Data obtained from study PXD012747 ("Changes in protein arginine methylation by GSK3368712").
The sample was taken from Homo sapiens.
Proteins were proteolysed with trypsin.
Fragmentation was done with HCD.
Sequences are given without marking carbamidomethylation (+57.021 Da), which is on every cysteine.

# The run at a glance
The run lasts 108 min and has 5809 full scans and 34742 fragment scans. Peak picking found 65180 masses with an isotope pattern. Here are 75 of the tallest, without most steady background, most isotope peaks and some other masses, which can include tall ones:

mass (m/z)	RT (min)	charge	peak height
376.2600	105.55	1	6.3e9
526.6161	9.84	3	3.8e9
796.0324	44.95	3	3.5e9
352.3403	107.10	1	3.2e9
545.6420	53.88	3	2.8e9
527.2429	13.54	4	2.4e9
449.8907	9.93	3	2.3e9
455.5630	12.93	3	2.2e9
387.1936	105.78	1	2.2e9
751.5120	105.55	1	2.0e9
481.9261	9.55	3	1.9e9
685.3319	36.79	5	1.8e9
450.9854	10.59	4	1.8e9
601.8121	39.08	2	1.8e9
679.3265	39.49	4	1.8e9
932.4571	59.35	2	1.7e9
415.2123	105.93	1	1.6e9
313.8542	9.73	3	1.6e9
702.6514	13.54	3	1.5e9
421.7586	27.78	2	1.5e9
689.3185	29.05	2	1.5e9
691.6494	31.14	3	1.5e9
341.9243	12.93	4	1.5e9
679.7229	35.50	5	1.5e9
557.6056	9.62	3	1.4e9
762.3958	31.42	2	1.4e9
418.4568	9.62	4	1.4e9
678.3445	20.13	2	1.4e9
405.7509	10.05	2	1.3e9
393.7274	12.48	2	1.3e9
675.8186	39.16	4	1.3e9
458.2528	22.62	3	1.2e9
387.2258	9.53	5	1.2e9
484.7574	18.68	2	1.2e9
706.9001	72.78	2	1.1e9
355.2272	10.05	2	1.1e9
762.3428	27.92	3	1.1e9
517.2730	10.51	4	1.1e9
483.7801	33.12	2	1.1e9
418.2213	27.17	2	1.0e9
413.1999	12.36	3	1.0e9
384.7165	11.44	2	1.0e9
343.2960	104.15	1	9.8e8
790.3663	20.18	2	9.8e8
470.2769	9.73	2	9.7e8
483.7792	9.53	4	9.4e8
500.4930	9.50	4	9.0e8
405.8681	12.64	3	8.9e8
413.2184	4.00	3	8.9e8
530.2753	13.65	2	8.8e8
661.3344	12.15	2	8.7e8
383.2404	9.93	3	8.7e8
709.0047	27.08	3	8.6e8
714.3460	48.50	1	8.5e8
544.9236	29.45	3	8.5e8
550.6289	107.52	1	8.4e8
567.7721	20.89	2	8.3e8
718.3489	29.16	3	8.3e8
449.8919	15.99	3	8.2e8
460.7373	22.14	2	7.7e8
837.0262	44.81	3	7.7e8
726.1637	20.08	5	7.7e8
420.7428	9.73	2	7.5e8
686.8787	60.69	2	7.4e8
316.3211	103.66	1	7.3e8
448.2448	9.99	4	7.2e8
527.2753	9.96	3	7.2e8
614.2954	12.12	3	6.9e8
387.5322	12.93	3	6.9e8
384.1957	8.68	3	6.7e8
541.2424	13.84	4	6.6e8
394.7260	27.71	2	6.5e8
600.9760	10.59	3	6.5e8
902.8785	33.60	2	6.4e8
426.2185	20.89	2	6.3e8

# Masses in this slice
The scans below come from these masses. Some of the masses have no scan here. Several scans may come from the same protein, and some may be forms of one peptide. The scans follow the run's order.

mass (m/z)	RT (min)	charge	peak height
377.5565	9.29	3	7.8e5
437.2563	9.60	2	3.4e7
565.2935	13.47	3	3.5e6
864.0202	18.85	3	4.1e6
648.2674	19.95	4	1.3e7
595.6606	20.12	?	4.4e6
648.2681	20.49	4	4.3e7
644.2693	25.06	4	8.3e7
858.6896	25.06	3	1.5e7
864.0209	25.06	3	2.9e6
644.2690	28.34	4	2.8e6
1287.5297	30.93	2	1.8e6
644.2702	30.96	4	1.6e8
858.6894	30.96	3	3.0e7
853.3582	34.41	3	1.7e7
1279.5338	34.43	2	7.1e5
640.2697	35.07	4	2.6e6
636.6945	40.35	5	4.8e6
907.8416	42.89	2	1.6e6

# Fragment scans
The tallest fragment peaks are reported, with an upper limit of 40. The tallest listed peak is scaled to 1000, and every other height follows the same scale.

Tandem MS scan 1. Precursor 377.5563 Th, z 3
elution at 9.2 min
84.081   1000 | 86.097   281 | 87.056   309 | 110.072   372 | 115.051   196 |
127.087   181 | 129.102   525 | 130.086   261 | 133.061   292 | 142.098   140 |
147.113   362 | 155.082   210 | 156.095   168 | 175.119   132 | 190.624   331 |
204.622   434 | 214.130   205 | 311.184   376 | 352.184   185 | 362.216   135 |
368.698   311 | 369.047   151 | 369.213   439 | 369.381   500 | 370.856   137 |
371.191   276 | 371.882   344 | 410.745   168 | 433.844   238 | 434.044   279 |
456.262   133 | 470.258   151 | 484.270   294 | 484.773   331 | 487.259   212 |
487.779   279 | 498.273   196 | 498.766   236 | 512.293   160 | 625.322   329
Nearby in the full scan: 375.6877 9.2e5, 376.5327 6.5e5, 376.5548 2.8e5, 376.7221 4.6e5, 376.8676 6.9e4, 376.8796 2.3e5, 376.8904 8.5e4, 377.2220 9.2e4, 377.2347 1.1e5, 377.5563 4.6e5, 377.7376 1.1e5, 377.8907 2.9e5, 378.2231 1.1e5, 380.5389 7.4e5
Fragment matches: 175.119 is y1 +R | 362.216 is y6++ | 410.745 is y7++ +P | 487.779 is y9++ +GP | 214.130 is b2 +RG | 311.184 is b3 +P | 156.095 is b3++ | 204.622 is b4++ +P | 512.293 is y4-NH3 | 470.258 is b9-NH3++ | 371.882 is parent-NH3+++
Interpretation: RGPPPPPR(me)SR
Chance of being right: 98%

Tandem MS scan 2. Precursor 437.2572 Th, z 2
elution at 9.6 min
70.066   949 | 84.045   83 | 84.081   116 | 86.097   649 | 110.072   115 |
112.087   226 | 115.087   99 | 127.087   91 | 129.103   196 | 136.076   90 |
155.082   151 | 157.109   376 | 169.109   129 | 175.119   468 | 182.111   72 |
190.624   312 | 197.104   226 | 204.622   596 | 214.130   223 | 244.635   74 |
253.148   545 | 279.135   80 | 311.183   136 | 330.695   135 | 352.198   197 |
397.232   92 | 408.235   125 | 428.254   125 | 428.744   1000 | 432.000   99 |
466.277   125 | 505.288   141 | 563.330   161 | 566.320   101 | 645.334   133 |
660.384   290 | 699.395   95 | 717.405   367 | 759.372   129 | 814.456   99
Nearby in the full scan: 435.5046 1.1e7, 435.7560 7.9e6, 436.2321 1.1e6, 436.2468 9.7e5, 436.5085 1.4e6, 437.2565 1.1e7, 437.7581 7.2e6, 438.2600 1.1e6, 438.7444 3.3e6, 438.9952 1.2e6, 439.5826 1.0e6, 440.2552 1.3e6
Compared with scan 1, the neutral mass is about 257.15 Da lighter. Recurring here: scan 1's b2, b3, b4++ and y1.
Fragment matches: 175.119 is y1 +R | 466.277 is y4 +PPP | 563.330 is y5 +P | 660.384 is y6 +P | 330.695 is y6++ | 717.405 is y7 +G | 214.130 is b2 +RG | 311.183 is b3 +P | 408.235 is b4 +P | 204.622 is b4++ | 505.288 is b5 +P | 253.148 is b5++ | 699.395 is b7 +PP | 157.109 is y1-H2O | 352.198 is y3-NH3 | 197.104 is b2-NH3 | 244.635 is b5-NH3++ | 428.254 is parent-H2O++ | 428.744 is parent-NH3++ | 127.087 is internal GP-CO | 155.082 is internal GP | 70.066 is imm P | 112.087 is imm R-NH3
Interpretation: RGPPPPPR
Chance of being right: 99%

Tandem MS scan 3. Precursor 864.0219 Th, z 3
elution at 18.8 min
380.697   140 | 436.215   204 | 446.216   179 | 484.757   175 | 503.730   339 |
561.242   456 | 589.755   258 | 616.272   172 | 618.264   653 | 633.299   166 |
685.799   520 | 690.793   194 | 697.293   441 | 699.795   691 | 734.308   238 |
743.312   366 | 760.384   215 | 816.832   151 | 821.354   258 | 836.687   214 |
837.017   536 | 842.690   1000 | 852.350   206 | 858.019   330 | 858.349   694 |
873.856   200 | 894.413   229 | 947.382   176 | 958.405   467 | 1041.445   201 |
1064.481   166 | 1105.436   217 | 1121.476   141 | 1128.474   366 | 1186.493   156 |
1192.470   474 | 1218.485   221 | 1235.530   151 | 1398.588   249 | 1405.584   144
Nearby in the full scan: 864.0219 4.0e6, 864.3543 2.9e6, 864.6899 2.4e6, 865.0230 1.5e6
Fragment matches: 436.215 is y4 | 697.293 is y6 +NM(ox) | 958.405 is y8 +NF | 1105.436 is y9 +M(ox) | 1192.470 is y10 +S | 1218.485 is y22++ | 760.384 is b8 | 380.697 is b8++ | 446.216 is b9++ +M | 503.730 is b10++ +D | 1121.476 is b11 +D | 561.242 is b11++ | 589.755 is b12++ +G | 1235.530 is b13 +G | 618.264 is b13++ | 1398.588 is b14 +Y | 699.795 is b14++ | 743.312 is b15++ +S | 816.832 is b16++ +M(ox) | 873.856 is b17++ +N | 947.382 is b18++ +F | 633.299 is y6-CH4SO | 1041.445 is y9-CH4SO | 1128.474 is y10-CH4SO | 1405.584 is y13-CH4SO | 1186.493 is y22-CH4SO++ | 690.793 is b14-H2O++ | 734.308 is b15-H2O++ | 842.690 is parent-CH4SO+++ | 858.019 is parent-H2O+++ | 858.349 is parent-NH3+++
Interpretation: GPPSR(me)GGHMDDGGYSM(ox)NFNM(ox)SSSR
Chance of being right: 99%

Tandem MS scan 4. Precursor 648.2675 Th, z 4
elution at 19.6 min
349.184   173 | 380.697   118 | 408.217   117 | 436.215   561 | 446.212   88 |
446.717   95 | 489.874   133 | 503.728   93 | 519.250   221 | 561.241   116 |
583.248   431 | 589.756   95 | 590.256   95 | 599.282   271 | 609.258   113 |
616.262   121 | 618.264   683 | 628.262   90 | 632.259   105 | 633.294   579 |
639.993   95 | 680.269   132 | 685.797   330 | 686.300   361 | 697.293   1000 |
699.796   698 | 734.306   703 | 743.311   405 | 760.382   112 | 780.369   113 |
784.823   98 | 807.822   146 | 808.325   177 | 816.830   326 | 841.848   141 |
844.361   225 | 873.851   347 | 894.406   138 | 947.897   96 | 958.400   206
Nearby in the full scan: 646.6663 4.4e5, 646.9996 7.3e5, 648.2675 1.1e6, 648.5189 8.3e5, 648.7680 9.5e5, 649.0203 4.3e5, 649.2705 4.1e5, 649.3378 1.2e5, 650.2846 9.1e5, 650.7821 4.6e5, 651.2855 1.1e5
Same neutral mass as scan 3, at another charge. The peaks in common include scan 3's b13++, b14++, b15++, b16++, b17++, y4, y6 and y8.
Fragment matches: 349.184 is y3 +SSR | 436.215 is y4 +S | 583.248 is y5 +M(ox) | 697.293 is y6 +N | 844.361 is y7 +F | 958.400 is y8 +N | 760.382 is b8 | 380.697 is b8++ | 446.212 is b9++ +M | 503.728 is b10++ +D | 561.241 is b11++ +D | 589.756 is b12++ +G | 618.264 is b13++ +G | 699.796 is b14++ +Y | 743.311 is b15++ +S | 816.830 is b16++ +M(ox) | 873.851 is b17++ +N | 519.250 is y5-CH4SO | 633.294 is y6-CH4SO | 680.269 is y6-NH3 | 894.406 is y8-CH4SO | 609.258 is b13-H2O++ | 734.306 is b15-H2O++ | 807.822 is b16-H2O++ | 808.325 is b16-NH3++ | 446.717 is b9++ isotope | 590.256 is b12++ isotope
Interpretation: GPPSR(me)GGHMDDGGYSM(ox)NFNM(ox)SSSR
Chance of being right: 99%

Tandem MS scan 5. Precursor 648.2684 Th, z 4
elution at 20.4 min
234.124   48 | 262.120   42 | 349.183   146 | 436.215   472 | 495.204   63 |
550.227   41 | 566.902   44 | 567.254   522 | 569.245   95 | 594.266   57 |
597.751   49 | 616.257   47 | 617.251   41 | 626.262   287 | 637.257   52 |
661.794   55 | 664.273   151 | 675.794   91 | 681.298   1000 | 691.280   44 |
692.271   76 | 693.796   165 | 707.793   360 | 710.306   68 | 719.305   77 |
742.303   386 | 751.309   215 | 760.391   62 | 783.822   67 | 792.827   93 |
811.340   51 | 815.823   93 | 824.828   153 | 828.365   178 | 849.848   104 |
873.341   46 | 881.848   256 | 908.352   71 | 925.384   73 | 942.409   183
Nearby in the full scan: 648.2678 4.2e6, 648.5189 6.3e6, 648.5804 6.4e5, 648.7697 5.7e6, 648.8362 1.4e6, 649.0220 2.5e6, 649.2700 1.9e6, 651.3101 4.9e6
Same precursor as scan 4. A modification may sit on another residue here, which would move the fragments between the two sites. The peaks in common include that scan's b8, y3 and y4.
Fragment matches: 349.183 is y3 +SSR | 436.215 is y4 +S | 567.254 is y5 +M | 681.298 is y6 +N | 828.365 is y7 +F | 942.409 is y8 +N | 760.391 is b8 | 569.245 is b11++ +M(ox)DD | 597.751 is b12++ +G | 626.262 is b13++ +G | 707.793 is b14++ +Y | 751.309 is b15++ +S | 824.828 is b16++ +M(ox) | 881.848 is b17++ +N | 637.257 is b18+++ +F | 664.273 is y6-NH3 | 811.340 is y7-NH3 | 925.384 is y8-NH3 | 234.124 is b3-H2O | 617.251 is b13-H2O++ | 742.303 is b15-H2O++ | 815.823 is b16-H2O++ | 873.341 is b17-NH3++ | 262.120 is internal NF
Interpretation: GPPSR(me)GGHM(ox)DDGGYSM(ox)NFNMSSSR
Chance of being right: 99%

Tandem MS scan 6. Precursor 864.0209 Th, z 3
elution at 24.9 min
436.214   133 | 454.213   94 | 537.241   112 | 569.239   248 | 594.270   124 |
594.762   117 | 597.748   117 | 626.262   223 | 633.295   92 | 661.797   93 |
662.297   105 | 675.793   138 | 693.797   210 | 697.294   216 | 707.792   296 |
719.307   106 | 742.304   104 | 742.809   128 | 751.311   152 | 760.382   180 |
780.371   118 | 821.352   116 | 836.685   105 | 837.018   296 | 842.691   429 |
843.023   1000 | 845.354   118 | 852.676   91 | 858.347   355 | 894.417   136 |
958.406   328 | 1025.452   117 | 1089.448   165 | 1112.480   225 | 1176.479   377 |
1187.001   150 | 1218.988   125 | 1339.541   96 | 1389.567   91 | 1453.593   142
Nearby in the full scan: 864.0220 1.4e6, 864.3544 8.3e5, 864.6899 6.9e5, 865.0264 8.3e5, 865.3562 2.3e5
Same neutral mass as scan 4, in a different charge state, but 5 min later. A modification may sit on another residue here, which would move the fragments between the two sites. Recurring here: scan 4's b8, y4, y6 and y8.
Fragment matches: 436.214 is y4 | 697.294 is y6 +NM(ox) | 958.406 is y8 +NF | 1089.448 is y9 +M | 1176.479 is y10 +S | 1339.541 is y11 +Y | 1453.593 is y13 +GG | 760.382 is b8 | 454.213 is b9++ +M(ox) | 569.239 is b11++ +DD | 597.748 is b12++ +G | 626.262 is b13++ +G | 707.792 is b14++ +Y | 751.311 is b15++ +S | 633.295 is y6-CH4SO | 1025.452 is y9-CH4SO | 1112.480 is y10-CH4SO | 742.304 is b15-H2O++ | 842.691 is parent-CH4SO+++ | 858.347 is parent-NH3+++ | 742.809 is b15-H2O++ isotope | 843.023 is parent-CH4SO+++ isotope
Interpretation: GPPSR(me)GGHM(ox)DDGGYSMNFNM(ox)SSSR
Chance of being right: 90%

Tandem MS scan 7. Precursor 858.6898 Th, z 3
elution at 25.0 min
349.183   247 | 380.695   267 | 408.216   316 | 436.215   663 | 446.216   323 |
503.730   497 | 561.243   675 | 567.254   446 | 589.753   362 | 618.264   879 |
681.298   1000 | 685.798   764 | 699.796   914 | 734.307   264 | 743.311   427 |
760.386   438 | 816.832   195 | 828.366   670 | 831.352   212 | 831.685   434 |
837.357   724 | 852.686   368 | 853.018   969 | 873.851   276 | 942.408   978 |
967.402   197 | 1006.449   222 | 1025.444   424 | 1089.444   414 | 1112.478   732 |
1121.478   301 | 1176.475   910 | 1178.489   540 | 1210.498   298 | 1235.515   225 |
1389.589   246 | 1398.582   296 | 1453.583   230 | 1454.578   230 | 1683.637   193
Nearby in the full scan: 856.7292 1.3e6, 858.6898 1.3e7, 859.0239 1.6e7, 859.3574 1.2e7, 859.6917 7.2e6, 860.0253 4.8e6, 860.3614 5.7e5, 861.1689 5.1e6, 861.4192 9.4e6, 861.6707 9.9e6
Compared with scan 6, this peptide measures about 15.99 Da lighter. Shared peaks include that scan's b8, y4, y9, y10 and y13. Shifted by that mass, divided by the ion's charge: scan 6's b9++ to 446.216, b11++ to 561.243, b12++ to 589.753, b13++ to 618.264, b14++ to 699.796.
Fragment matches: 349.183 is y3 +SSR | 436.215 is y4 +S | 567.254 is y5 +M | 681.298 is y6 +N | 828.366 is y7 +F | 942.408 is y8 +N | 1089.444 is y9 +M(ox) | 1176.475 is y10 +S | 1453.583 is y13 +GGY | 1683.637 is y15 +DD | 1210.498 is y22++ | 760.386 is b8 | 380.695 is b8++ | 446.216 is b9++ +M | 1006.449 is b10 +D | 503.730 is b10++ | 1121.478 is b11 +D | 561.243 is b11++ | 1178.489 is b12 +G | 589.753 is b12++ | 1235.515 is b13 +G | 618.264 is b13++ | 1398.582 is b14 +Y | 699.796 is b14++ | 743.311 is b15++ +S | 816.832 is b16++ +M(ox) | 873.851 is b17++ +N | 1025.444 is y9-CH4SO | 1112.478 is y10-CH4SO | 1389.589 is y13-CH4SO | 734.307 is b15-H2O++ | 837.357 is parent-CH4SO+++ | 852.686 is parent-H2O+++ | 853.018 is parent-NH3+++ | 1454.578 is y13 isotope
Interpretation: GPPSR(me)GGHMDDGGYSM(ox)NFNMSSSR
Chance of being right: 99%

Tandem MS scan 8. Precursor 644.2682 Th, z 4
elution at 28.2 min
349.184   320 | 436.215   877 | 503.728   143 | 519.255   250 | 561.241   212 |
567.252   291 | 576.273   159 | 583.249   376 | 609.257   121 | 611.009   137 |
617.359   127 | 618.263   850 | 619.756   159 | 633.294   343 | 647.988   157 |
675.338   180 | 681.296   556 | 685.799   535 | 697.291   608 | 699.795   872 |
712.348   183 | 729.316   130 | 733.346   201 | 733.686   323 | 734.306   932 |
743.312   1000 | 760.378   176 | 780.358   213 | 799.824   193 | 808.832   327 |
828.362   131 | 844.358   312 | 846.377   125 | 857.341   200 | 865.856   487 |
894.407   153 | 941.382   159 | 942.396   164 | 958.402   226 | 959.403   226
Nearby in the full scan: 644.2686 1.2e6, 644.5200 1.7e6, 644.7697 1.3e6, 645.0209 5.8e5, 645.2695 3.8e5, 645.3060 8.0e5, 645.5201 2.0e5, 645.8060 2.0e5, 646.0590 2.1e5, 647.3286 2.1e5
Same neutral mass as scan 7, in a different charge state, but 3 min later. A modification may sit on another residue here, which would move the fragments between the two sites. Recurring here: scan 7's b8, b10++, b11++, b13++, b14++, b15++, y3 and y4.
Fragment matches: 349.184 is y3 +SSR | 436.215 is y4 +S | 583.249 is y5 +M(ox) | 697.291 is y6 +N | 844.358 is y7 +F | 958.402 is y8 +N | 760.378 is b8 | 503.728 is b10++ +MD | 561.241 is b11++ +D | 618.263 is b13++ +GG | 699.795 is b14++ +Y | 743.312 is b15++ +S | 808.832 is b16++ +M | 865.856 is b17++ +N | 633.294 is y6-CH4SO | 780.358 is y7-CH4SO | 894.407 is y8-CH4SO | 941.382 is y8-NH3 | 609.257 is b13-H2O++ | 734.306 is b15-H2O++ | 799.824 is b16-H2O++ | 857.341 is b17-NH3++ | 959.403 is y8 isotope
Interpretation: GPPSR(me)GGHMDDGGYSMNFNM(ox)SSSR
Chance of being right: 99%

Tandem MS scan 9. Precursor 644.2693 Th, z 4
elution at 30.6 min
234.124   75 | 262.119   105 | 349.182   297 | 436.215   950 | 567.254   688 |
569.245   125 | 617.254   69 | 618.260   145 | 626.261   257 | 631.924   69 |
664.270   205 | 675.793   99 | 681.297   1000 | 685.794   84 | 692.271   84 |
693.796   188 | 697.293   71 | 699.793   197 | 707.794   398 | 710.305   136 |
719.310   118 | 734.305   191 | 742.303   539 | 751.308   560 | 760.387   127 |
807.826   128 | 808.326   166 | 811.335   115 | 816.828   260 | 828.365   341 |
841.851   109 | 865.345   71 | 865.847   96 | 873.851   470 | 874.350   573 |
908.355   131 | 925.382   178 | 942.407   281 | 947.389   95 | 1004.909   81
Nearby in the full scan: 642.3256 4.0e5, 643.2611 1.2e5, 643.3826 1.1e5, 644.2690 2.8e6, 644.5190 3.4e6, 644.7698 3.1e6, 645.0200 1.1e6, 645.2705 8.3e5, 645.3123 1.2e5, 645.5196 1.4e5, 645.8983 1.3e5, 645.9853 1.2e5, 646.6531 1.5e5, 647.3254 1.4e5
Same neutral mass as scan 7, at another charge, but 6 min later. A modification may sit on another residue here, which would move the fragments between the two sites. Recurring here: that scan's b16++, b17++, y3, y4, y5, y6, y7 and y8.
Fragment matches: 349.182 is y3 +SSR | 436.215 is y4 +S | 567.254 is y5 +M | 681.297 is y6 +N | 828.365 is y7 +F | 942.407 is y8 +N | 760.387 is b8 | 569.245 is b11++ +M(ox)DD | 626.261 is b13++ +GG | 707.794 is b14++ +Y | 751.308 is b15++ +S | 816.828 is b16++ +M | 873.851 is b17++ +N | 947.389 is b18++ +F | 631.924 is b18+++ | 664.270 is y6-NH3 | 811.335 is y7-NH3 | 925.382 is y8-NH3 | 234.124 is b3-H2O | 617.254 is b13-H2O++ | 742.303 is b15-H2O++ | 807.826 is b16-H2O++ | 865.345 is b17-NH3++ | 262.119 is internal NF | 808.326 is b16-H2O++ isotope | 865.847 is b17-NH3++ isotope | 874.350 is b17++ isotope
Interpretation: GPPSR(me)GGHM(ox)DDGGYSMNFNMSSSR
Chance of being right: 90%

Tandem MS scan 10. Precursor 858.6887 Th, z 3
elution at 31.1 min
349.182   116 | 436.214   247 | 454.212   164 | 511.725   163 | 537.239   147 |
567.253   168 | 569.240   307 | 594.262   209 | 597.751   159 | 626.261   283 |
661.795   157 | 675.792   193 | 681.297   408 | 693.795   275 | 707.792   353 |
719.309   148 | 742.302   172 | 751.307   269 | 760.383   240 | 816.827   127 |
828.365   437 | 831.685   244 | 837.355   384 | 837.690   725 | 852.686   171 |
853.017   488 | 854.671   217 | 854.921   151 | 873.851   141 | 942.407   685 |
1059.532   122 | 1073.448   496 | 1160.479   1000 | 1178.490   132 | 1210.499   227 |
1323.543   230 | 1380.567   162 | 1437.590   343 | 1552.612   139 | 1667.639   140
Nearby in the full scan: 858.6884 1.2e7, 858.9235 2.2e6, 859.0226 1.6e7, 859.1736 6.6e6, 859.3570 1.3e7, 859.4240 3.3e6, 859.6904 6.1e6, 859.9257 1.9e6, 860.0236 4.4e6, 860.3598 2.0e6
Same neutral mass as scan 8, in a different charge state, but 3 min later. A modification may sit on another residue here, which would move the fragments between the two sites. Recurring here: that scan's b8, y3 and y4.
Fragment matches: 349.182 is y3 +SSR | 436.214 is y4 +S | 567.253 is y5 +M | 681.297 is y6 +N | 828.365 is y7 +F | 942.407 is y8 +N | 1073.448 is y9 +M | 1160.479 is y10 +S | 1323.543 is y11 +Y | 1380.567 is y12 +G | 1437.590 is y13 +G | 1552.612 is y14 +D | 1667.639 is y15 +D | 1210.499 is y22++ | 760.383 is b8 | 454.212 is b9++ +M(ox) | 511.725 is b10++ +D | 569.240 is b11++ +D | 597.751 is b12++ +G | 626.261 is b13++ +G | 707.792 is b14++ +Y | 751.307 is b15++ +S | 816.827 is b16++ +M | 873.851 is b17++ +N | 1178.490 is y22-CH4SO++ | 742.302 is b15-H2O++ | 837.355 is parent-CH4SO+++ | 852.686 is parent-H2O+++ | 853.017 is parent-NH3+++ | 837.690 is parent-CH4SO+++ isotope
Interpretation: GPPSR(me)GGHM(ox)DDGGYSMNFNMSSSR
Chance of being right: 99%

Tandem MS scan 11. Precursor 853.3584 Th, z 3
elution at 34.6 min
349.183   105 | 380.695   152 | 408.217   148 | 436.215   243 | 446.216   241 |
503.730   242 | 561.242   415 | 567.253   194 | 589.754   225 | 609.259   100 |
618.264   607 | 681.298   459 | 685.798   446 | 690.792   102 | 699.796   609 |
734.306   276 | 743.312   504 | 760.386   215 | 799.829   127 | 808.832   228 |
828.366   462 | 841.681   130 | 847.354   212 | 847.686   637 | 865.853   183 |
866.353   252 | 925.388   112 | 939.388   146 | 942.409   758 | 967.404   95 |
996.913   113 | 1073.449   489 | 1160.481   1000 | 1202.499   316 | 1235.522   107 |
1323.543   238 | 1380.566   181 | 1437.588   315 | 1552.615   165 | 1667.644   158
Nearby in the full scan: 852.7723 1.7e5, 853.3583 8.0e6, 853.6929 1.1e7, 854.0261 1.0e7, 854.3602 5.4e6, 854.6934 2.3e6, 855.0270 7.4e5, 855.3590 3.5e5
Against scan 8, this peptide measures about 15.99 Da lighter. Shared peaks include that scan's b11++, b13++, b14++, b15++, b16++, b17++, y3 and y4. Shifted by that mass: that scan's y5 to 567.253, y6 to 681.298, y7 to 828.366, y8 to 942.409.
Fragment matches: 349.183 is y3 +SSR | 436.215 is y4 +S | 567.253 is y5 +M | 681.298 is y6 +N | 828.366 is y7 +F | 942.409 is y8 +N | 1073.449 is y9 +M | 1160.481 is y10 +S | 1323.543 is y11 +Y | 1380.566 is y12 +G | 690.792 is y12++ | 1437.588 is y13 +G | 1552.615 is y14 +D | 1667.644 is y15 +D | 1202.499 is y22++ | 760.386 is b8 | 380.695 is b8++ | 446.216 is b9++ +M | 503.730 is b10++ +D | 561.242 is b11++ +D | 589.754 is b12++ +G | 1235.522 is b13 +G | 618.264 is b13++ | 699.796 is b14++ +Y | 743.312 is b15++ +S | 808.832 is b16++ +M | 865.853 is b17++ +N | 939.388 is b18++ +F | 925.388 is y8-NH3 | 609.259 is b13-H2O++ | 734.306 is b15-H2O++ | 799.829 is b16-H2O++ | 847.354 is parent-H2O+++ | 847.686 is parent-NH3+++ | 866.353 is b17++ isotope
Interpretation: GPPSR(me)GGHMDDGGYSMNFNMSSSR
Chance of being right: 99%

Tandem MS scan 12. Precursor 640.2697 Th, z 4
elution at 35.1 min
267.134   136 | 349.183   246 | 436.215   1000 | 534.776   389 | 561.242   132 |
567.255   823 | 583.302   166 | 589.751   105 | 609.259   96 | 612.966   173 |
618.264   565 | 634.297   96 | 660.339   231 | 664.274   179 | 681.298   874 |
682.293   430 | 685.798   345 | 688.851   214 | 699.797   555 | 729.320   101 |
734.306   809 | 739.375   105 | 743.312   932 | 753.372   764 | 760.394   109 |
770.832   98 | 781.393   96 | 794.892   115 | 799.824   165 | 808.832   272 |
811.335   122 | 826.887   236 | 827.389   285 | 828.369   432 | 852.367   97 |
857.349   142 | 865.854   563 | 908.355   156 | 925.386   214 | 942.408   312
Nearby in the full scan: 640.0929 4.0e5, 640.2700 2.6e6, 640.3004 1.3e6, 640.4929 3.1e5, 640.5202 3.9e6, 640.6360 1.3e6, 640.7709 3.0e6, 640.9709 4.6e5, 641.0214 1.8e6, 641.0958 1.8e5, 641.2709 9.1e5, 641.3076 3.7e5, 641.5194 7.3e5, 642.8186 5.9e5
The same neutral mass as scan 11, in a different charge state. Recurring here: scan 11's b16++, b17++, y3, y4, y5, y6, y7 and y8.
Fragment matches: 349.183 is y3 +SSR | 436.215 is y4 +S | 567.255 is y5 +M | 681.298 is y6 +N | 828.369 is y7 +F | 942.408 is y8 +N | 561.242 is b11++ | 589.751 is b12++ +G | 618.264 is b13++ +G | 699.797 is b14++ +Y | 743.312 is b15++ +S | 808.832 is b16++ +M | 865.854 is b17++ +N | 664.274 is y6-NH3 | 811.335 is y7-NH3 | 925.386 is y8-NH3 | 609.259 is b13-H2O++ | 734.306 is b15-H2O++ | 799.824 is b16-H2O++
Interpretation: GPPSR(me)GGHMDDGGYSMNFNMSSSR
Chance of being right: 99%

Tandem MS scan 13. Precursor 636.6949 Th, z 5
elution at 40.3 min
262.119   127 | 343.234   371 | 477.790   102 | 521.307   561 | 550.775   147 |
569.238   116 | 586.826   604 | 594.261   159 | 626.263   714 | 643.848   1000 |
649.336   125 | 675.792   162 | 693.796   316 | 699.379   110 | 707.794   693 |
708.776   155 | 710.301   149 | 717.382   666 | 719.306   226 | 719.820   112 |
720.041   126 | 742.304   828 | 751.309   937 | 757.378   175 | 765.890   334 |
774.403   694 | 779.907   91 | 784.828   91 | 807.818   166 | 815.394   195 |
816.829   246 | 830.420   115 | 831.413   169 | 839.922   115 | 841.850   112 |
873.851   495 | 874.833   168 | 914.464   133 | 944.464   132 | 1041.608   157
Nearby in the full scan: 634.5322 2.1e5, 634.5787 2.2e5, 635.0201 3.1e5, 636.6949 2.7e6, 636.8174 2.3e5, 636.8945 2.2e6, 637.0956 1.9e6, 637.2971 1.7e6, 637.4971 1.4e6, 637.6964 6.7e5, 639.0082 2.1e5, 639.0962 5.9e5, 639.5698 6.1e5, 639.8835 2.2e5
Fragment matches: 343.234 is y3 +PVK | 477.790 is y9++ | 1041.608 is y10 +S | 521.307 is y10++ | 586.826 is y11++ +M | 643.848 is y12++ +N | 717.382 is y13++ +F | 774.403 is y14++ +N | 839.922 is y15++ +M | 569.238 is b11++ | 626.263 is b13++ +GG | 707.794 is b14++ +Y | 751.309 is b15++ +S | 816.829 is b16++ +M | 873.851 is b17++ +N | 765.890 is y14-NH3++ | 831.413 is y15-NH3++ | 742.304 is b15-H2O++ | 807.818 is b16-H2O++ | 262.119 is internal NF
Interpretation: GPPSR(me)GGHM(ox)DDGGYSMNFNMSSSR(me)GPLPVK
Chance of being right: 30%

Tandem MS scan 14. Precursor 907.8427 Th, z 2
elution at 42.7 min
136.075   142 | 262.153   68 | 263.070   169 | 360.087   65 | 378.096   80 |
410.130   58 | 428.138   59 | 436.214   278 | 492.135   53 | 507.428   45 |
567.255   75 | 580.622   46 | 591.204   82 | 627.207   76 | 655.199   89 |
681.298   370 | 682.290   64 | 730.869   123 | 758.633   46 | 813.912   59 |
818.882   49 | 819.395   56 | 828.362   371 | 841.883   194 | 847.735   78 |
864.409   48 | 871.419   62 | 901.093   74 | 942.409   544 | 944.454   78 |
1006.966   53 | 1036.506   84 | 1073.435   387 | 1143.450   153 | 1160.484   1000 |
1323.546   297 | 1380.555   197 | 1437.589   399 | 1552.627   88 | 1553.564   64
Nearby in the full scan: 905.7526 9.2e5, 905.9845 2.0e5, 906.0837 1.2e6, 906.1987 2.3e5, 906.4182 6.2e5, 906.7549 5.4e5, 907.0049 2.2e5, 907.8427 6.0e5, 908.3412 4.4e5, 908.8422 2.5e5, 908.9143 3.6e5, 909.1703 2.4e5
Against scan 10, the neutral mass is about 759.37 Da lighter. Shared peaks include scan 10's y7, y8, y9, y10, y11, y12, y13 and y14.
Fragment matches: 262.153 is y2 +SR | 436.214 is y4 +SS | 567.255 is y5 +M | 681.298 is y6 +N | 828.362 is y7 +F | 942.409 is y8 +N | 1073.435 is y9 +M | 1160.484 is y10 +S | 1323.546 is y11 +Y | 1380.555 is y12 +G | 1437.589 is y13 +G | 1552.627 is y14 +D | 263.070 is b2 +M(ox)D | 378.096 is b3 +D | 492.135 is b5 +GG | 655.199 is b6 +Y | 1143.450 is y10-NH3 | 360.087 is b3-H2O | 428.138 is b5-CH4SO | 591.204 is b6-CH4SO | 627.207 is a6 | 136.075 is imm Y
Interpretation: M(ox)DDGGYSMNFNMSSSR
Chance of being right: 99%

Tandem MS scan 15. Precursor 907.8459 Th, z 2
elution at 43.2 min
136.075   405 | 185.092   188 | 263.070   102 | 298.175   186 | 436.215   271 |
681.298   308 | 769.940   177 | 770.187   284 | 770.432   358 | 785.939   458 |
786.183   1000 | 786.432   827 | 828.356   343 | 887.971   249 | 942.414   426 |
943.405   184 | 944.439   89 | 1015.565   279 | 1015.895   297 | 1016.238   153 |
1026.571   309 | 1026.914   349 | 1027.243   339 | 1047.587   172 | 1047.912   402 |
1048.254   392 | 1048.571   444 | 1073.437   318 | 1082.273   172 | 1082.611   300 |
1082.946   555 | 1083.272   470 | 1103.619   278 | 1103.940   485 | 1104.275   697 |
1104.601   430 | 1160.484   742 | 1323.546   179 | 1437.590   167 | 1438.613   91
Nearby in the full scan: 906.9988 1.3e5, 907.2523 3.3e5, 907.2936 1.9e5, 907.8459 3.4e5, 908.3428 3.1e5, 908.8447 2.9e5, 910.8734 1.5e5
Same precursor as scan 14. The peaks in common include that scan's b2, y4, y6, y8, y10, y11 and y13.
Fragment matches: 436.215 is y4 | 681.298 is y6 +NM | 942.414 is y8 +NF | 1160.484 is y10 +SM | 1323.546 is y11 +Y | 1437.590 is y13 +GG | 263.070 is b2 +M(ox)D | 136.075 is imm Y
Interpretation: M(ox)DDGGYSMNFNMSSSR
Chance of being right: 99%

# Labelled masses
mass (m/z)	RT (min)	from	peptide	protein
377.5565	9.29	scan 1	RGPPPPPR(me)SR	RBMX
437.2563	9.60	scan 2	RGPPPPPR	RBMX (or a close relative)
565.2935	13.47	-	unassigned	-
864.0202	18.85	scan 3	GPPSR(me)GGHMDDGGYSM(ox)NFNM(ox)SSSR	RBMX (or a close relative)
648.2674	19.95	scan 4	GPPSR(me)GGHMDDGGYSM(ox)NFNM(ox)SSSR	RBMX (or a close relative)
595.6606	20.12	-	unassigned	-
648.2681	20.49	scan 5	GPPSR(me)GGHM(ox)DDGGYSM(ox)NFNMSSSR	RBMX (or a close relative)
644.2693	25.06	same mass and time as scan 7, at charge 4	GPPSR(me)GGHMDDGGYSM(ox)NFNMSSSR	RBMX (or a close relative)
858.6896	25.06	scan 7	GPPSR(me)GGHMDDGGYSM(ox)NFNMSSSR	RBMX (or a close relative)
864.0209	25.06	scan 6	GPPSR(me)GGHM(ox)DDGGYSMNFNM(ox)SSSR	RBMX (or a close relative)
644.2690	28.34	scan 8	GPPSR(me)GGHMDDGGYSMNFNM(ox)SSSR	RBMX (or a close relative)
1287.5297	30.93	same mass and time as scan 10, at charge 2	GPPSR(me)GGHM(ox)DDGGYSMNFNMSSSR	RBMX (or a close relative)
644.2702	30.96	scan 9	GPPSR(me)GGHM(ox)DDGGYSMNFNMSSSR	RBMX (or a close relative)
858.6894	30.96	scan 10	GPPSR(me)GGHM(ox)DDGGYSMNFNMSSSR	RBMX (or a close relative)
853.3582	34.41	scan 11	GPPSR(me)GGHMDDGGYSMNFNMSSSR	RBMX (or a close relative)
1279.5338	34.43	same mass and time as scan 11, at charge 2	GPPSR(me)GGHMDDGGYSMNFNMSSSR	RBMX (or a close relative)
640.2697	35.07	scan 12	GPPSR(me)GGHMDDGGYSMNFNMSSSR	RBMX (or a close relative)
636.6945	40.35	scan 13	GPPSR(me)GGHM(ox)DDGGYSMNFNMSSSR(me)GPLPVK (only a guess)	RBMX (or a close relative), if the peptide is right
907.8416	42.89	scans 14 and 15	M(ox)DDGGYSMNFNMSSSR	RBMX (or a close relative)

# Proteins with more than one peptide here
- Scans 1, 2, 3, 4, 5, 6, 7, 8, 9, 10, 11, 12, 14 and 15: 4 peptides of RNA-binding motif protein, X chromosome (RBMX, P38159). These scans cover residues 94-103 and 121-144 of its 391 residues. 3 of the peptides could also come from a close relative. Scan 13 may belong here too.